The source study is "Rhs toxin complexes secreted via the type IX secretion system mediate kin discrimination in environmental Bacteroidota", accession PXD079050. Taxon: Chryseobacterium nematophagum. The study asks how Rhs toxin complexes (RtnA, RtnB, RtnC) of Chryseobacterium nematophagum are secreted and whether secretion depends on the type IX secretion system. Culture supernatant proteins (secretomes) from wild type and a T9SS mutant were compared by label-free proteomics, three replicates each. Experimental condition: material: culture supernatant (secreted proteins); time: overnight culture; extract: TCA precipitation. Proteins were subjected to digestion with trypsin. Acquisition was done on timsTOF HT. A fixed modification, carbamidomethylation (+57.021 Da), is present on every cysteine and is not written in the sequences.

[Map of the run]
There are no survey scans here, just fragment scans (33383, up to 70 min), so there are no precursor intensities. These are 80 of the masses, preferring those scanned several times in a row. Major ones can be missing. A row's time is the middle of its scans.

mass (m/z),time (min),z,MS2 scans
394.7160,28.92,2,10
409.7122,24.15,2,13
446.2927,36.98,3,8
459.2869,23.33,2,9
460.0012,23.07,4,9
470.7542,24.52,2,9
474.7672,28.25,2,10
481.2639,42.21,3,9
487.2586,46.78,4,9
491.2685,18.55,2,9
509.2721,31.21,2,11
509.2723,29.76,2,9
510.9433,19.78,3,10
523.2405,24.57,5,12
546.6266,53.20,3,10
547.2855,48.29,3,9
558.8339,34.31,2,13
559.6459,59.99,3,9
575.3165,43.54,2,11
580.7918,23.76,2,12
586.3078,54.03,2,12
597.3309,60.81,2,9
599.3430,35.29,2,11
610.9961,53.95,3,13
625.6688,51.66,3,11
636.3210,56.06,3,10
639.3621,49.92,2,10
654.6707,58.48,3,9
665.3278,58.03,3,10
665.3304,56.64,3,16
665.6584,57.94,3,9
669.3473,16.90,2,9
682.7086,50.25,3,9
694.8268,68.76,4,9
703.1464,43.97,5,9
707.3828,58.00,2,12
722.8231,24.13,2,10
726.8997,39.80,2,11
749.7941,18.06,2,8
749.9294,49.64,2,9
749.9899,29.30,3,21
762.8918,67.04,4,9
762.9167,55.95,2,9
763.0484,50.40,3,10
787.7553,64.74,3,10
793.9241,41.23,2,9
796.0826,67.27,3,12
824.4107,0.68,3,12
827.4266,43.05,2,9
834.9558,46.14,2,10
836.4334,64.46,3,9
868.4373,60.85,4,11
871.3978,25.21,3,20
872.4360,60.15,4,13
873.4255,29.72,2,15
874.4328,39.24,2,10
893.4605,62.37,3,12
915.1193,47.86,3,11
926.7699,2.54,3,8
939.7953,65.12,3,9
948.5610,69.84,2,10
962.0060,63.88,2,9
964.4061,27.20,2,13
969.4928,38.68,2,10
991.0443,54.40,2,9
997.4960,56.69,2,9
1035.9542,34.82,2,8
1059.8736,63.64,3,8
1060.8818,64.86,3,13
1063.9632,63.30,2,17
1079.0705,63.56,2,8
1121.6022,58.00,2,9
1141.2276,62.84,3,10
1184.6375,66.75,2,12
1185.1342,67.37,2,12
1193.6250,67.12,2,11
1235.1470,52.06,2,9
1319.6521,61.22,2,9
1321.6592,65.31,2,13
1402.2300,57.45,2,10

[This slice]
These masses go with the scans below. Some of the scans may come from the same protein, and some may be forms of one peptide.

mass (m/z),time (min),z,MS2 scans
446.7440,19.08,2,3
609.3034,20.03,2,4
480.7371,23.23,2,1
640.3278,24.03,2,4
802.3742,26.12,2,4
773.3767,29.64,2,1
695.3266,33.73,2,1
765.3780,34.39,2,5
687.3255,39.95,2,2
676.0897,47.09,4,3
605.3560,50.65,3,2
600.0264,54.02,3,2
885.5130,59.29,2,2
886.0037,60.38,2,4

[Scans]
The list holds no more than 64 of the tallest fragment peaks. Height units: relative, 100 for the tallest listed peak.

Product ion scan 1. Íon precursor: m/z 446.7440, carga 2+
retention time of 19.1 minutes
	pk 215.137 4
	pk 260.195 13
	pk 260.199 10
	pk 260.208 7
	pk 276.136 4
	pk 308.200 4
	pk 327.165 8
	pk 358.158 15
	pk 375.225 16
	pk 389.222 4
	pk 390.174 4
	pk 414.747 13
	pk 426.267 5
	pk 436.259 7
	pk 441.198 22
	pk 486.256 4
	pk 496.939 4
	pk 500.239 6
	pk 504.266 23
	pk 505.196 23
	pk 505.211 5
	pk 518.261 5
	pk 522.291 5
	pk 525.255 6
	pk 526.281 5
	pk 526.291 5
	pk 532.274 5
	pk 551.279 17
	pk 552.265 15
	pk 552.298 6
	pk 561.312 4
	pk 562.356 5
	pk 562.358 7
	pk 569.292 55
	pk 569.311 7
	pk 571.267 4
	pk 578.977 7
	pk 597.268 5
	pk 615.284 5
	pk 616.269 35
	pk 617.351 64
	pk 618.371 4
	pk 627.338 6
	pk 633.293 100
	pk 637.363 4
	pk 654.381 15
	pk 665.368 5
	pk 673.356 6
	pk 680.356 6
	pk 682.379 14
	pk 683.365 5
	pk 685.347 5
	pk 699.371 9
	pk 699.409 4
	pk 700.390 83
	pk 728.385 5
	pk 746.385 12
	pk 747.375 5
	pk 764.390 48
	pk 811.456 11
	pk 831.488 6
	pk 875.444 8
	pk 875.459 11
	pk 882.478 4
Labelled peaks:
633.293: b5
700.390: y6-CH4SO
617.351: y5
569.292: b5-CH4SO
764.390: y6
616.269: b5-NH3
505.196: int. M[+15.9949]LED
504.266: y4
375.225: y3
682.379: b6-CH4SO
260.195: y2
414.747: parent-CH4SO^2
746.385: b6
518.261: b4
615.284: b5-H2O
389.222: b3
276.136: b2
486.256: y4-H2O
Peptide: KM[+15.9949]LEDLK - 99%
Protein: peptidylprolyl isomerase (D1632_09790, A0A3M7LFE4)

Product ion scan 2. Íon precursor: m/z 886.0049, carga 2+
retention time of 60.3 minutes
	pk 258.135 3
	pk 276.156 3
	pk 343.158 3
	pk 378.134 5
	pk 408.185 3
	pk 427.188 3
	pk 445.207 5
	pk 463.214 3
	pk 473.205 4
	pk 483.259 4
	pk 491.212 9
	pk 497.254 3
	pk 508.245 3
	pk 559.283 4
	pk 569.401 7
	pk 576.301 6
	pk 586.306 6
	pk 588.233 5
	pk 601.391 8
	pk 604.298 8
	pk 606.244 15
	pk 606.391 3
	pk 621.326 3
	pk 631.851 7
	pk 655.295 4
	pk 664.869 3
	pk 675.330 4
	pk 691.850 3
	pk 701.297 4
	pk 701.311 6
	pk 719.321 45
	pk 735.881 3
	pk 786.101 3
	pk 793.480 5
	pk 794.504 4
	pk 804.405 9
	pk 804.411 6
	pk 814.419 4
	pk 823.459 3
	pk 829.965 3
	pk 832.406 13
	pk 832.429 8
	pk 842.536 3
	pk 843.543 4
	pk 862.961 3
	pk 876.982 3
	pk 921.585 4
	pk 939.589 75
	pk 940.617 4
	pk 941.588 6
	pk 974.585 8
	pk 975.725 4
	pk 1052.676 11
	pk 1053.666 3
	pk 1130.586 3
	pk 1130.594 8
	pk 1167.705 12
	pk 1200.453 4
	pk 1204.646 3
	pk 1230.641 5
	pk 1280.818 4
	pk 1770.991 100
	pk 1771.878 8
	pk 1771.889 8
Labelled peaks:
1770.991: parent
939.589: y9
719.321: b6
832.406: b7
1167.705: y11
1052.676: y10
491.212: b4
604.298: b5
569.401: y5
804.411: a7
576.301: a5
701.311: b6-H2O
921.585: y9-H2O
473.205: b4-H2O
842.536: y8
876.982: parent-H2O^2
Peptide: IN[+0.9840]DFLDIPTATPLIVK - 80%
Protein: DUF4843 domain-containing protein (D1632_03605, A0A3M7LHJ0), if the peptide is right

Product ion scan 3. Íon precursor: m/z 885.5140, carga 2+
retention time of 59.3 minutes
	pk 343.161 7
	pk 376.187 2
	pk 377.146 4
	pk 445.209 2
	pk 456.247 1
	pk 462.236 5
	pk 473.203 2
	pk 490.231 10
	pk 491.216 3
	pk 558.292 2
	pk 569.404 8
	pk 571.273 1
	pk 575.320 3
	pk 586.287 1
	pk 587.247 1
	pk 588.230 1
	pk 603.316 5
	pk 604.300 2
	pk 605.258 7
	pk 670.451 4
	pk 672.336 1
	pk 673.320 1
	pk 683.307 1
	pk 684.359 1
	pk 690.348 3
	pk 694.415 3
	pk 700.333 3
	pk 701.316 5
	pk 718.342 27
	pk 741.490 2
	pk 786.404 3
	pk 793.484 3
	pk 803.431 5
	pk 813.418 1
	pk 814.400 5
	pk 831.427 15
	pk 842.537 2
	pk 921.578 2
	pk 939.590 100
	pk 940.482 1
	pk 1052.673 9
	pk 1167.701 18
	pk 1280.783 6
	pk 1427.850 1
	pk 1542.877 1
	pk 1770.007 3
Labelled peaks:
939.590: y9
718.342: b6
1167.701: y11
831.427: b7
490.231: b4
1052.673: y10
569.404: y5
343.161: b3
1280.783: y12
701.316: b6-NH3
803.431: a7
462.236: a4
814.400: b7-NH3
603.316: b5
377.146: int. NDF
670.451: y6
1770.007: parent
491.216: int. DFLD
575.320: a5
690.348: a6
700.333: b6-H2O
376.187: int. DFL
842.537: y8
921.578: y9-H2O
741.490: y7
473.203: b4-NH3
1427.850: y13
813.418: b7-H2O
586.287: b5-NH3
1542.877: y14
Peptide: INDFLDIPTATPLIVK - 98%
Protein: DUF4843 domain-containing protein (D1632_03605, A0A3M7LHJ0)

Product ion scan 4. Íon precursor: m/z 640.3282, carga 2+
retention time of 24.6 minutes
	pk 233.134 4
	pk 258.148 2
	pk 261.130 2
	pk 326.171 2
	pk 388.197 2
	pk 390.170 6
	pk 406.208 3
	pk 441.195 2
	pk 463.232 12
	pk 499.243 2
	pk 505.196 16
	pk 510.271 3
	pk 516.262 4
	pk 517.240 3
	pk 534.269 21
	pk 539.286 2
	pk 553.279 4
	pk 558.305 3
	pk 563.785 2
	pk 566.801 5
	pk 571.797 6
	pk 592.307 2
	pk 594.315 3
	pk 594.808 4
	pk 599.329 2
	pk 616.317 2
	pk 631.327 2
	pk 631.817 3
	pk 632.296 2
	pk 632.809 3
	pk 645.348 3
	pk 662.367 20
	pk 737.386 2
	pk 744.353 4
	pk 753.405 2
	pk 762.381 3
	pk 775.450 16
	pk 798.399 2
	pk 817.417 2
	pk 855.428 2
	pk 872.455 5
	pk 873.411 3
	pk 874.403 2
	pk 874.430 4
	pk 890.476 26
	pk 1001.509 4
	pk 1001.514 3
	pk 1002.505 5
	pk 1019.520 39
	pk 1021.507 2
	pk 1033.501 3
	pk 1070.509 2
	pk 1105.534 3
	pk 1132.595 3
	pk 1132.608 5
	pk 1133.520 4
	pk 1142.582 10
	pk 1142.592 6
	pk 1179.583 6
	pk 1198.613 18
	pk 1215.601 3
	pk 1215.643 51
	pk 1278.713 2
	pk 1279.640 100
Labelled peaks:
1279.640: parent
1019.520: y9
890.476: y8
534.269: y5
662.367: y6
775.450: y7
505.196: b4
463.232: y4
390.170: b3
1002.505: y9-NH3
872.455: y8-H2O
1132.608: y10
566.801: y10^2
1001.509: y9-H2O
874.430: b8
233.134: a2
1133.520: b10
510.271: y9^2
406.208: y3
517.240: y5-NH3
1105.534: a10
631.817: parent-NH3^2
645.348: y6-NH3
261.130: b2
631.327: parent-H2O^2
817.417: b7
258.148: y2-NH3
441.195: b4-CH4SO
326.171: b3-CH4SO
Peptide: M[+15.9949]LEDLKAGMQK - 99%
Protein: peptidylprolyl isomerase (D1632_09790, A0A3M7LFE4)

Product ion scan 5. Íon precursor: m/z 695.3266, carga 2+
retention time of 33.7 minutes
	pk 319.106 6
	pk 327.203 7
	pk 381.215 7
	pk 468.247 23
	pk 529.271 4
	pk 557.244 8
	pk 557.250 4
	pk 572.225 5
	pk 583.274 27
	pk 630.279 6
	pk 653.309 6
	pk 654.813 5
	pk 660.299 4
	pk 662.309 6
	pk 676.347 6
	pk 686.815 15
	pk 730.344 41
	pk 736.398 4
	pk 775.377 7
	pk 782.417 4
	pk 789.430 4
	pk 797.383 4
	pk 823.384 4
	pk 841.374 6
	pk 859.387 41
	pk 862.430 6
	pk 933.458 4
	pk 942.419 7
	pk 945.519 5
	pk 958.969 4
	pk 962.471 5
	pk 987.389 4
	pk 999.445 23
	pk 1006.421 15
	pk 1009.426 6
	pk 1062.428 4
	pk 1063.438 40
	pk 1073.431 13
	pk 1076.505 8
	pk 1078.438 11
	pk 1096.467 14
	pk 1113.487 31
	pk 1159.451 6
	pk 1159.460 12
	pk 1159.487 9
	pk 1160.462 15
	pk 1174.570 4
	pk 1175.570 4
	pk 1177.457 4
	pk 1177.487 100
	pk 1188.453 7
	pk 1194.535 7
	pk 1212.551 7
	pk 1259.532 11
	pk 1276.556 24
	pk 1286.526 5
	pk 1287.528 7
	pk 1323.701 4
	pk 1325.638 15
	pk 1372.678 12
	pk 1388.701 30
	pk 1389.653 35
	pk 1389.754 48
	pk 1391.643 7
Labelled peaks:
1177.487: y10
859.387: y7
730.344: y6
1063.438: y9
1113.487: y10-CH4SO
583.274: y5
1276.556: y11
468.247: y4
999.445: y9-CH4SO
686.815: parent-NH3^2
1160.462: y10-NH3
1006.421: y8
1096.467: b10
1259.532: y11-NH3
381.215: y3
942.419: y8-CH4SO
327.203: b3
1212.551: y11-CH4SO
841.374: y7-H2O
319.106: int. NGM[+15.9949]
1009.426: b9
660.299: b6
Peptide: LVNGM[+15.9949]EFDSSFK - 99%
Protein: peptidylprolyl isomerase (D1632_09790, A0A3M7LFE4)

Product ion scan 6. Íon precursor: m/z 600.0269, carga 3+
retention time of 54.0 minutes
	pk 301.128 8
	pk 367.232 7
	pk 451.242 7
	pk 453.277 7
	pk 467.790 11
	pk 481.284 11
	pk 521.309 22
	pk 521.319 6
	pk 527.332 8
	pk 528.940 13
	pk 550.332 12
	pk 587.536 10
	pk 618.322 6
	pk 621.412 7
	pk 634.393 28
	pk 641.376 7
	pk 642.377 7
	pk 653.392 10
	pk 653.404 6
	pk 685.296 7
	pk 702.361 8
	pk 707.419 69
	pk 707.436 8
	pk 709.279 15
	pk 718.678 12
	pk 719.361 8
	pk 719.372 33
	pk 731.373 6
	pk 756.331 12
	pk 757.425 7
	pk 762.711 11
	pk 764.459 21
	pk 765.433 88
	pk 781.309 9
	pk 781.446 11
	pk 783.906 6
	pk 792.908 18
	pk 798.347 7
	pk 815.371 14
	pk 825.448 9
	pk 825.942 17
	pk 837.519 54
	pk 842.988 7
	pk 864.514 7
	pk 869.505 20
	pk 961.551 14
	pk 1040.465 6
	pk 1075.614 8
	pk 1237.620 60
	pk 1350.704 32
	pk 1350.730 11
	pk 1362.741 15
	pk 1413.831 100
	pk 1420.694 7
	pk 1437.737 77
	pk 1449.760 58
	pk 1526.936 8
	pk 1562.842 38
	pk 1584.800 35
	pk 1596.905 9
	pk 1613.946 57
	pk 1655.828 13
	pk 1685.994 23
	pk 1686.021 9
Labelled peaks:
1413.831: y13
765.433: y7
707.419: y13^2
1613.946: y15
837.519: b8
634.393: y6
521.309: y5
961.551: y9
550.332: int. PLKNP
467.790: b9^2
481.284: y9^2
842.988: y16^2
367.232: b4-H2O
Peptide: LASLPLKNPVMIGFGIK - 99%
Protein: Tryptophan synthase alpha chain (trpA, A0A3M7TKK9)

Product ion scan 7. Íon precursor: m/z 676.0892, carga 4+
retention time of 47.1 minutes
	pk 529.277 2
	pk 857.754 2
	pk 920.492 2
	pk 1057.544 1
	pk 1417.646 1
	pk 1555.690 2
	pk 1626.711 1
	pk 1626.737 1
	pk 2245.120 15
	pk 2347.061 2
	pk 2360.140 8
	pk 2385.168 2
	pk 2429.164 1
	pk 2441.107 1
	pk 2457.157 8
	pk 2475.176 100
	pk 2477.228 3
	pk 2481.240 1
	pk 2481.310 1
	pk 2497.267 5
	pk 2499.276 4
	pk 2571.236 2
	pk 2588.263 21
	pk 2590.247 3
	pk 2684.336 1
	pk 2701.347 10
Labelled peaks: no ion series assigned
Peptide: unknown

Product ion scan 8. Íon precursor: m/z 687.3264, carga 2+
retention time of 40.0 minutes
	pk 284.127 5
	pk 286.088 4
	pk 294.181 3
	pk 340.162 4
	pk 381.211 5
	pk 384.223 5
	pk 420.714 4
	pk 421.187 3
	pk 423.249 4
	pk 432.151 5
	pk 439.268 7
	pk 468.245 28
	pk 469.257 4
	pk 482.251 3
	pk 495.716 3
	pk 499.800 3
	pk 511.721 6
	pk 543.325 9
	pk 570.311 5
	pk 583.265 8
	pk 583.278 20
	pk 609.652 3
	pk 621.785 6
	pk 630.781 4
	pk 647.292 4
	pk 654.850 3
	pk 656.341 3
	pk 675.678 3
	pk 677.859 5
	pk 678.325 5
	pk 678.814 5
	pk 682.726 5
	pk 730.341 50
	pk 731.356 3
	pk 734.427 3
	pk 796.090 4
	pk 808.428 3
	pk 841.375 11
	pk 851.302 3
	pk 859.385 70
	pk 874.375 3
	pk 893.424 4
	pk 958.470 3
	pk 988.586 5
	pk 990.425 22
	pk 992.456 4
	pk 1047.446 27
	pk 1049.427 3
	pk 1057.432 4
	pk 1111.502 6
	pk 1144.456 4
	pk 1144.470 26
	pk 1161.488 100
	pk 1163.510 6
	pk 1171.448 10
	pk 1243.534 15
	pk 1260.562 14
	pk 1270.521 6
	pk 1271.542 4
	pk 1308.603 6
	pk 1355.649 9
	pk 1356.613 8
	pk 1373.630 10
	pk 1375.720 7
Compared with scan 5, the neutral mass is about 16.00 Da lighter. Shared peaks include that scan's y3, y4, y5, y6 and y7. Moved by the same mass: that scan's y8 to 990.425, y9 to 1047.446, y10 to 1161.488, y11 to 1260.562.
Labelled peaks:
1161.488: y10
859.385: y7
730.341: y6
468.245: y4
1047.446: y9
990.425: y8
583.278: y5
1243.534: y11-NH3
1260.562: y11
841.375: y7-H2O
678.814: parent-NH3^2
678.325: parent-H2O^2
384.223: b4
381.211: y3
630.781: y11^2
1144.456: y10-NH3
421.187: y7-H2O^2
495.716: y8^2
294.181: y2
Peptide: LVNGMEFDSSFK - 99%
Protein: peptidylprolyl isomerase (D1632_09790, A0A3M7LFE4)

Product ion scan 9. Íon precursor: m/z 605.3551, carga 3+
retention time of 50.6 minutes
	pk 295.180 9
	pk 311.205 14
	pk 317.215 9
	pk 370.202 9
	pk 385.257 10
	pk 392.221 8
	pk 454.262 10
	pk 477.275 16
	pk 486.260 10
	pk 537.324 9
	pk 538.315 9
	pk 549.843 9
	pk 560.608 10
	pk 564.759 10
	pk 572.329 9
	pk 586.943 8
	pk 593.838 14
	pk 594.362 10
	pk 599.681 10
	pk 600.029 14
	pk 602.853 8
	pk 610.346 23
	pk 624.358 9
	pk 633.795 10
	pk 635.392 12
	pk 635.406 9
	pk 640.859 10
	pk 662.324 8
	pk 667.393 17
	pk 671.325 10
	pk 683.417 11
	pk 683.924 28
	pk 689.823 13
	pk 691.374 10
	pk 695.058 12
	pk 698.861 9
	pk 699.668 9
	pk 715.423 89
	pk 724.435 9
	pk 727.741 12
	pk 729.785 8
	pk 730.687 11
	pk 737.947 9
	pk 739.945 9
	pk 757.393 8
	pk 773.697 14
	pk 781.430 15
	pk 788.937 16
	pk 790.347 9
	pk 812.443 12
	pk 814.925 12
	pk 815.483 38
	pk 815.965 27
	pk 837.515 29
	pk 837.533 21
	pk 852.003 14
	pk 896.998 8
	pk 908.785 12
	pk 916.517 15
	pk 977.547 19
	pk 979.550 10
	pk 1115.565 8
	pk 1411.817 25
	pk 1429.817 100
Relative to scan 6, this peptide measures about 15.98 Da heavier. Shared peaks include scan 6's b8. Moved by the same mass, divided by the ion's charge: that scan's y7 to 781.430, y9 to 977.547, y13 to 1429.817, y13^2 to 715.423.
Labelled peaks:
1429.817: y13
715.423: y13^2
815.483: y15^2
837.515: b8
610.346: y11^2
977.547: y9
667.393: b13-NH3^2
781.430: y7
683.417: y13-CH4SO^2
599.681: parent-NH3^3
317.215: y3
Peptide: LASLPLKNPVM[+15.9949]IGFGIK - 90%
Protein: Tryptophan synthase alpha chain (trpA, A0A3M7TKK9)

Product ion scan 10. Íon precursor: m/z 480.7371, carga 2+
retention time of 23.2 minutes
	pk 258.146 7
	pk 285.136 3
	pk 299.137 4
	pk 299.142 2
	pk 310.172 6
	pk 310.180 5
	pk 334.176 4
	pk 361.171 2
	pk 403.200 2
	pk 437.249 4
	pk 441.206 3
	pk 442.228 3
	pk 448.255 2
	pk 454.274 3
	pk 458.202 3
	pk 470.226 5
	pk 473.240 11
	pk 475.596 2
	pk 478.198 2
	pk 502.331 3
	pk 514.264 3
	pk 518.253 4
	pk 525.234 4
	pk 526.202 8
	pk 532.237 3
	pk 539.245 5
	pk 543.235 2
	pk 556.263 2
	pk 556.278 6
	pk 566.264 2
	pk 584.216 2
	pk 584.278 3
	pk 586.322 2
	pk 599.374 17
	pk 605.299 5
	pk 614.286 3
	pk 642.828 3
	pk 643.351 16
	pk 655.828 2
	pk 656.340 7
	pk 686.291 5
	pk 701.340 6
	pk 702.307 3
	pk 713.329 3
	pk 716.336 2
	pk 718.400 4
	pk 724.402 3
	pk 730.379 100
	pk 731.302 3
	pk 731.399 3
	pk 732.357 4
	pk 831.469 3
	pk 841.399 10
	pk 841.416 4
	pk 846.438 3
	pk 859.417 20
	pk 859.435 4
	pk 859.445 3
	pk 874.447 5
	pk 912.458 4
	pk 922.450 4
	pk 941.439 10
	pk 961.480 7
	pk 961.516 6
Labelled peaks:
730.379: y6
859.417: y7
643.351: y5
473.240: y3
258.146: int. SGL
470.226: b5-H2O
310.180: y2
841.416: y7-H2O
334.176: int. GLY
586.322: y4
Peptide: TESGLYYK - 99%
Protein: peptidylprolyl isomerase (D1632_09790, A0A3M7LFE4)

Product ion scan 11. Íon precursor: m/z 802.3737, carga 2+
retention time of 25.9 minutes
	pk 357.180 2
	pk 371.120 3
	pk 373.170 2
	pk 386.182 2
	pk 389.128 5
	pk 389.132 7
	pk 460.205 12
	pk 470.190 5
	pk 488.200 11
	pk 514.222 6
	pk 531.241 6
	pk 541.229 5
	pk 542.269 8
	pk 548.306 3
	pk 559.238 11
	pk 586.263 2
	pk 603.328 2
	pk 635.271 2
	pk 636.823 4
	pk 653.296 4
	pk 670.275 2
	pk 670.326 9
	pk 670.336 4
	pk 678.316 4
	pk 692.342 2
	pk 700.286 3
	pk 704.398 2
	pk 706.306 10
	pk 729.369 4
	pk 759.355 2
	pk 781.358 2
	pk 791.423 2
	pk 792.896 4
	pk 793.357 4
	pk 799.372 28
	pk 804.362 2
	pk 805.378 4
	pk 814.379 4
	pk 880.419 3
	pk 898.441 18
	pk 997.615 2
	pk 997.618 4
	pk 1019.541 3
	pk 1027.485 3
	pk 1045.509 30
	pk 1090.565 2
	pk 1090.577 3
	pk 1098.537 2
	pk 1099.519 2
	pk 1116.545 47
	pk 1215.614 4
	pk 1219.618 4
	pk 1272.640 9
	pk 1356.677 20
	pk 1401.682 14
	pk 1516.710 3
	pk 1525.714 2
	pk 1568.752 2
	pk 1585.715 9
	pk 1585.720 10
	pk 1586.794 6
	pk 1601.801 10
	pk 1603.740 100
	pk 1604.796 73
Labelled peaks:
1603.740: parent
1116.545: y10
1045.509: y9
799.372: y7
898.441: y8
1401.682: y13
460.205: a5
488.200: b5
559.238: b6
706.306: b7
1272.640: y12
670.326: y6
542.269: y5
389.132: b4
531.241: a6
470.190: b5-H2O
541.229: b6-H2O
1215.614: y11
636.823: y12^2
653.296: y6-NH3
805.378: b8
678.316: a7
371.120: b4-H2O
1516.710: y14
1099.519: y10-NH3
1098.537: y10-H2O
692.342: y13-H2O^2
781.358: y7-H2O
357.180: int. VEQ
Peptide: SDEGVAFVEQGSNHK - 99%
Protein: DUF4843 domain-containing protein (D1632_03605, A0A3M7LHJ0)

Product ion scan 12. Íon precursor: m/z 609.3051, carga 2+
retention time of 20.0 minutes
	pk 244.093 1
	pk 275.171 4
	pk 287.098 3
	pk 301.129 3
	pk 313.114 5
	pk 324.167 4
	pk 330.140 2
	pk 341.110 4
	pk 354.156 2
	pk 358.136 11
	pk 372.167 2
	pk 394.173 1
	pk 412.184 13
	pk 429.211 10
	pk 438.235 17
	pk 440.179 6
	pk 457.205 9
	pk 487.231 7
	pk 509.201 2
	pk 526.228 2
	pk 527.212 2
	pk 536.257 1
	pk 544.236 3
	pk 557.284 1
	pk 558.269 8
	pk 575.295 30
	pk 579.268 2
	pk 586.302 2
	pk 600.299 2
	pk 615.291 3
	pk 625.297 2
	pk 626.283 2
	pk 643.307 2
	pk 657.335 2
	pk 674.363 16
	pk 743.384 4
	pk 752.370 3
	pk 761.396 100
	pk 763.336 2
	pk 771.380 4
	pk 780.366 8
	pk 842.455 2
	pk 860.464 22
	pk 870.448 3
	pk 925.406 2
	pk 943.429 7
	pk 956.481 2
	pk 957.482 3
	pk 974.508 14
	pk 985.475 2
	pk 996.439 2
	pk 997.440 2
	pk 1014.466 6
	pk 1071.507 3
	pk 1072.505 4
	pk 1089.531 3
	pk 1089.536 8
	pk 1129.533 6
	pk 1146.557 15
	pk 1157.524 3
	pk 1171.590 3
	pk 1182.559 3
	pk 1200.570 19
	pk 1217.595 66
Labelled peaks:
761.396: y7
1217.595: parent
575.295: y5
860.464: y8
438.235: y4
674.363: y6
1146.557: y11
974.508: y9
358.136: b4
429.211: a5
457.205: b5
780.366: b8
558.269: y5-NH3
487.231: int. SVHY
943.429: b9
1129.533: y11-NH3
1014.466: b10
440.179: b5-NH3
1072.505: y10-NH3
324.167: int. SVH
743.384: y7-H2O
275.171: y3
341.110: b4-NH3
957.482: y9-NH3
287.098: int. GDN
301.129: int. HY
1089.531: y10
752.370: a8
544.236: b6
625.297: b7-H2O
527.212: b6-NH3
600.299: parent-H2O^2
526.228: b6-H2O
372.167: int. HYA
842.455: y8-H2O
330.140: a4
643.307: b7
763.336: b8-NH3
997.440: b10-NH3
626.283: b7-NH3
657.335: y6-NH3
244.093: b3
Peptide: AGDNVSVHYAGK - 99%
Protein: peptidylprolyl isomerase (D1632_09790, A0A3M7LFE4)

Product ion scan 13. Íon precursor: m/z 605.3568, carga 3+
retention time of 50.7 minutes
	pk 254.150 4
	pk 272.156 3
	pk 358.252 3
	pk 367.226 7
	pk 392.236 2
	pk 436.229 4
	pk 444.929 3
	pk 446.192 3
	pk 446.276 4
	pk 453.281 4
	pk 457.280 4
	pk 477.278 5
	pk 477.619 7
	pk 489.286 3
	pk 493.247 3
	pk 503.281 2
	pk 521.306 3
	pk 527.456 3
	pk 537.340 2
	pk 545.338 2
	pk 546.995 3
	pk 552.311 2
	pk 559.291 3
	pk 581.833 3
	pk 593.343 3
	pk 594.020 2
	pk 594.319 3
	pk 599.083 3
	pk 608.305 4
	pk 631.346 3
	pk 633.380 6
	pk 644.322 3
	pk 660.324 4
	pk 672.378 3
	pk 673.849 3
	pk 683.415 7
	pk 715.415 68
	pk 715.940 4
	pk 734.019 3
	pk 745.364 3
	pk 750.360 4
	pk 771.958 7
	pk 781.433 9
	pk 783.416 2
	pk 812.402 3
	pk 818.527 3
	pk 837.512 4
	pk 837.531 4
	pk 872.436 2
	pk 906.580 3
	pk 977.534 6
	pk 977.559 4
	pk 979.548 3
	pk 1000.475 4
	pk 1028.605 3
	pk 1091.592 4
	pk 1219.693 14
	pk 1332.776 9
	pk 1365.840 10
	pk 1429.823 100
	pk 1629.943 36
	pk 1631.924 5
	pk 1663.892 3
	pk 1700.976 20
Same precursor as scan 9 and at about the same time. Shared peaks include scan 9's b8, y7, y9, y13 and y13^2.
Labelled peaks:
1429.823: y13
715.415: y13^2
1629.943: y15
1700.976: y16
1219.693: y11
1332.776: y12
781.433: y7
771.958: y14^2
683.415: y13-CH4SO^2
837.512: b8
453.281: int. PLKN
446.276: y4-H2O
1091.592: y10
254.150: b3-H2O
457.280: y9-CH4SO^2
977.559: y9
489.286: y9^2
272.156: b3
581.833: b11-H2O^2
521.306: y5
Peptide: LASLPLKNPVM[+15.9949]IGFGIK - 99%
Protein: Tryptophan synthase alpha chain (trpA, A0A3M7TKK9)

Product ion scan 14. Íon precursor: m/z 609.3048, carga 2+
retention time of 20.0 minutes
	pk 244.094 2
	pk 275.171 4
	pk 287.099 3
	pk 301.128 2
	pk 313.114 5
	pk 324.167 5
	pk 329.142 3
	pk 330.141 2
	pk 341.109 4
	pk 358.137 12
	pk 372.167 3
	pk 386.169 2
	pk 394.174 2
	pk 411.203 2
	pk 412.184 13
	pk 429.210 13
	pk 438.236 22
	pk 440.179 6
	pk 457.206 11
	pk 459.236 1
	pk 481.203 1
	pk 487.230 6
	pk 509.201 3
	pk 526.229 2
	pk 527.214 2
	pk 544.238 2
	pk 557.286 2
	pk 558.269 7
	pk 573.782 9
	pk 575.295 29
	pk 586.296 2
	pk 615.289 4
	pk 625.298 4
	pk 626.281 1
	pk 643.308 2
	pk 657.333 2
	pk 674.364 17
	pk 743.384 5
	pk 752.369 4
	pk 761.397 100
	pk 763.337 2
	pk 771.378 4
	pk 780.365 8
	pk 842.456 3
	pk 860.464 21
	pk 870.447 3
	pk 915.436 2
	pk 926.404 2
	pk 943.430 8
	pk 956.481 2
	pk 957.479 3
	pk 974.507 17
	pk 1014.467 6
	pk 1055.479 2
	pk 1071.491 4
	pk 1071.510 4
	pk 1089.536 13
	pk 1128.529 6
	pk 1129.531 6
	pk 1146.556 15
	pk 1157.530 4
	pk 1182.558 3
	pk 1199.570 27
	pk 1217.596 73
Same precursor as scan 12 and at about the same time. Shared peaks include that scan's y4, y5, y6, y7, y8, y9, y10 and y11.
Labelled peaks:
761.397: y7
1217.596: parent
575.295: y5
438.236: y4
860.464: y8
674.364: y6
974.507: y9
1146.556: y11
1089.536: y10
429.210: a5
358.137: b4
457.206: b5
573.782: y11^2
780.365: b8
943.430: b9
558.269: y5-NH3
487.230: int. SVHY
1129.531: y11-NH3
1014.467: b10
440.179: b5-NH3
324.167: int. SVH
743.384: y7-H2O
275.171: y3
341.109: b4-NH3
752.369: a8
625.298: b7-H2O
1071.491: b11
957.479: y9-NH3
287.099: int. GDN
842.456: y8-H2O
372.167: int. HYA
330.141: a4
544.238: b6
915.436: a9
527.214: b6-NH3
763.337: b8-NH3
526.229: b6-H2O
643.308: b7
301.128: int. HY
386.169: int. GDNV
926.404: b9-NH3
244.094: b3
657.333: y6-NH3
626.281: b7-NH3
Peptide: AGDNVSVHYAGK - 99%
Protein: peptidylprolyl isomerase (D1632_09790, A0A3M7LFE4)

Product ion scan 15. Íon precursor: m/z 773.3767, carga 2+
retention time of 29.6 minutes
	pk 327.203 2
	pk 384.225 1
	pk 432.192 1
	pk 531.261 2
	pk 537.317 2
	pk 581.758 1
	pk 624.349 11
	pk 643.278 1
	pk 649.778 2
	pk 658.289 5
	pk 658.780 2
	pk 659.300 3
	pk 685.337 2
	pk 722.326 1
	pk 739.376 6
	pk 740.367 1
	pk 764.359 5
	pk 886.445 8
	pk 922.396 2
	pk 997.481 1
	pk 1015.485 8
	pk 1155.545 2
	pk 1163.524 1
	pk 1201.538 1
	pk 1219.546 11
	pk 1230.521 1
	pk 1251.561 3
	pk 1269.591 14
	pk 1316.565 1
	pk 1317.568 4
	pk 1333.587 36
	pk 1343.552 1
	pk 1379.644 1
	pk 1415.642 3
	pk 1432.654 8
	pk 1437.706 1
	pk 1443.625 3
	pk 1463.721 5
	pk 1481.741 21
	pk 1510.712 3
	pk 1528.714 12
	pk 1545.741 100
Compared with scan 5, this peptide measures about 156.10 Da heavier. Recurring here: that scan's b3. Moved by the same mass: that scan's y3 to 537.317 (y4 here), y4 to 624.349 (y5 here), y5 to 739.376 (y6 here), y6 to 886.445 (y7 here), y7 to 1015.485 (y8 here).
Labelled peaks:
1545.741: parent
1333.587: y11
1269.591: y11-CH4SO
1219.546: y10
624.349: y5
886.445: y7
1432.654: y12
1015.485: y8
739.376: y6
658.289: y11-H2O^2
1415.642: y12-NH3
1155.545: y10-CH4SO
658.780: y11-NH3^2
537.317: y4
531.261: b5
327.203: b3
922.396: b8
384.225: b4
1316.565: y11-NH3
997.481: y8-H2O
643.278: b6-NH3
1201.538: y10-H2O
Peptide: LVNGM[+15.9949]EFDSSFKR - 99%
Protein: peptidylprolyl isomerase (D1632_09790, A0A3M7LFE4)

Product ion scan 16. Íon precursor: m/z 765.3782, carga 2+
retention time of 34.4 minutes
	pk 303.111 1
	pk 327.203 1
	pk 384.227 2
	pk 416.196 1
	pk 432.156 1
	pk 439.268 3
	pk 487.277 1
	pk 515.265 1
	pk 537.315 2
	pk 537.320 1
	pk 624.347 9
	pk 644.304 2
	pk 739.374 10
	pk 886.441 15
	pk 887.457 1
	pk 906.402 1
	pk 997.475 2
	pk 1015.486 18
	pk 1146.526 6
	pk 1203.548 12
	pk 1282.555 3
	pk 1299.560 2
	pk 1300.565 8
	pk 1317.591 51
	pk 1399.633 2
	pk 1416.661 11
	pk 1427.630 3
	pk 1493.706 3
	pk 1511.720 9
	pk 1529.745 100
Against scan 15, this peptide measures about 16.00 Da lighter. Recurring here: scan 15's b3, b4, y4, y5, y6, y7 and y8. Shifted by that mass: scan 15's b5 to 515.265, b8 to 906.402, y10 to 1203.548, y11 to 1317.591, y12 to 1416.661.
Labelled peaks:
1529.745: parent
1317.591: y11
1015.486: y8
886.441: y7
1203.548: y10
1416.661: y12
739.374: y6
624.347: y5
1300.565: y11-NH3
1146.526: y9
384.227: b4
537.315: y4
997.475: y8-H2O
1399.633: y12-NH3
644.304: b6
906.402: b8
303.111: int. NGM
327.203: b3
432.156: int. NGME
515.265: b5
Peptide: LVNGMEFDSSFKR - 99%
Protein: peptidylprolyl isomerase (D1632_09790, A0A3M7LFE4)

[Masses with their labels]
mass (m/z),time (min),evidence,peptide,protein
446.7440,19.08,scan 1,KM[+15.9949]LEDLK,peptidylprolyl isomerase (A0A3M7LFE4)
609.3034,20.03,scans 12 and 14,AGDNVSVHYAGK,peptidylprolyl isomerase (A0A3M7LFE4)
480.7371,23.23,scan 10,TESGLYYK,peptidylprolyl isomerase (A0A3M7LFE4)
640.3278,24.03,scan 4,M[+15.9949]LEDLKAGMQK,peptidylprolyl isomerase (A0A3M7LFE4)
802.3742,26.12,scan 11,SDEGVAFVEQGSNHK,DUF4843 domain-containing protein (A0A3M7LHJ0)
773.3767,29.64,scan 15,LVNGM[+15.9949]EFDSSFKR,peptidylprolyl isomerase (A0A3M7LFE4)
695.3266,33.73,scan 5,LVNGM[+15.9949]EFDSSFK,peptidylprolyl isomerase (A0A3M7LFE4)
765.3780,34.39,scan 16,LVNGMEFDSSFKR,peptidylprolyl isomerase (A0A3M7LFE4)
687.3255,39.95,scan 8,LVNGMEFDSSFK,peptidylprolyl isomerase (A0A3M7LFE4)
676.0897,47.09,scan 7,unknown,-
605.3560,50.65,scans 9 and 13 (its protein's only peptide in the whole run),LASLPLKNPVM[+15.9949]IGFGIK,trpA (rests on one peptide)
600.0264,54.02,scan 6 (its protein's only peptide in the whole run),LASLPLKNPVMIGFGIK,trpA (rests on one peptide)
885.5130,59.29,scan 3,INDFLDIPTATPLIVK,DUF4843 domain-containing protein (A0A3M7LHJ0)
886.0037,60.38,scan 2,IN[+0.9840]DFLDIPTATPLIVK (uncertain),"DUF4843 domain-containing protein (A0A3M7LHJ0), if the peptide is right"

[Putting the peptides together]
- Scans 1, 4, 5, 8, 10, 12, 14, 15 and 16: 6 peptides of peptidylprolyl isomerase (D1632_09790, A0A3M7LFE4). These scans cover residues 223-242 and 254-278 of its 343 residues.
- Scans 3 and 11: 2 peptides of DUF4843 domain-containing protein (D1632_03605, A0A3M7LHJ0). These scans cover residues 37-51 and 185-200 of its 274 residues. Scan 2 may belong here too.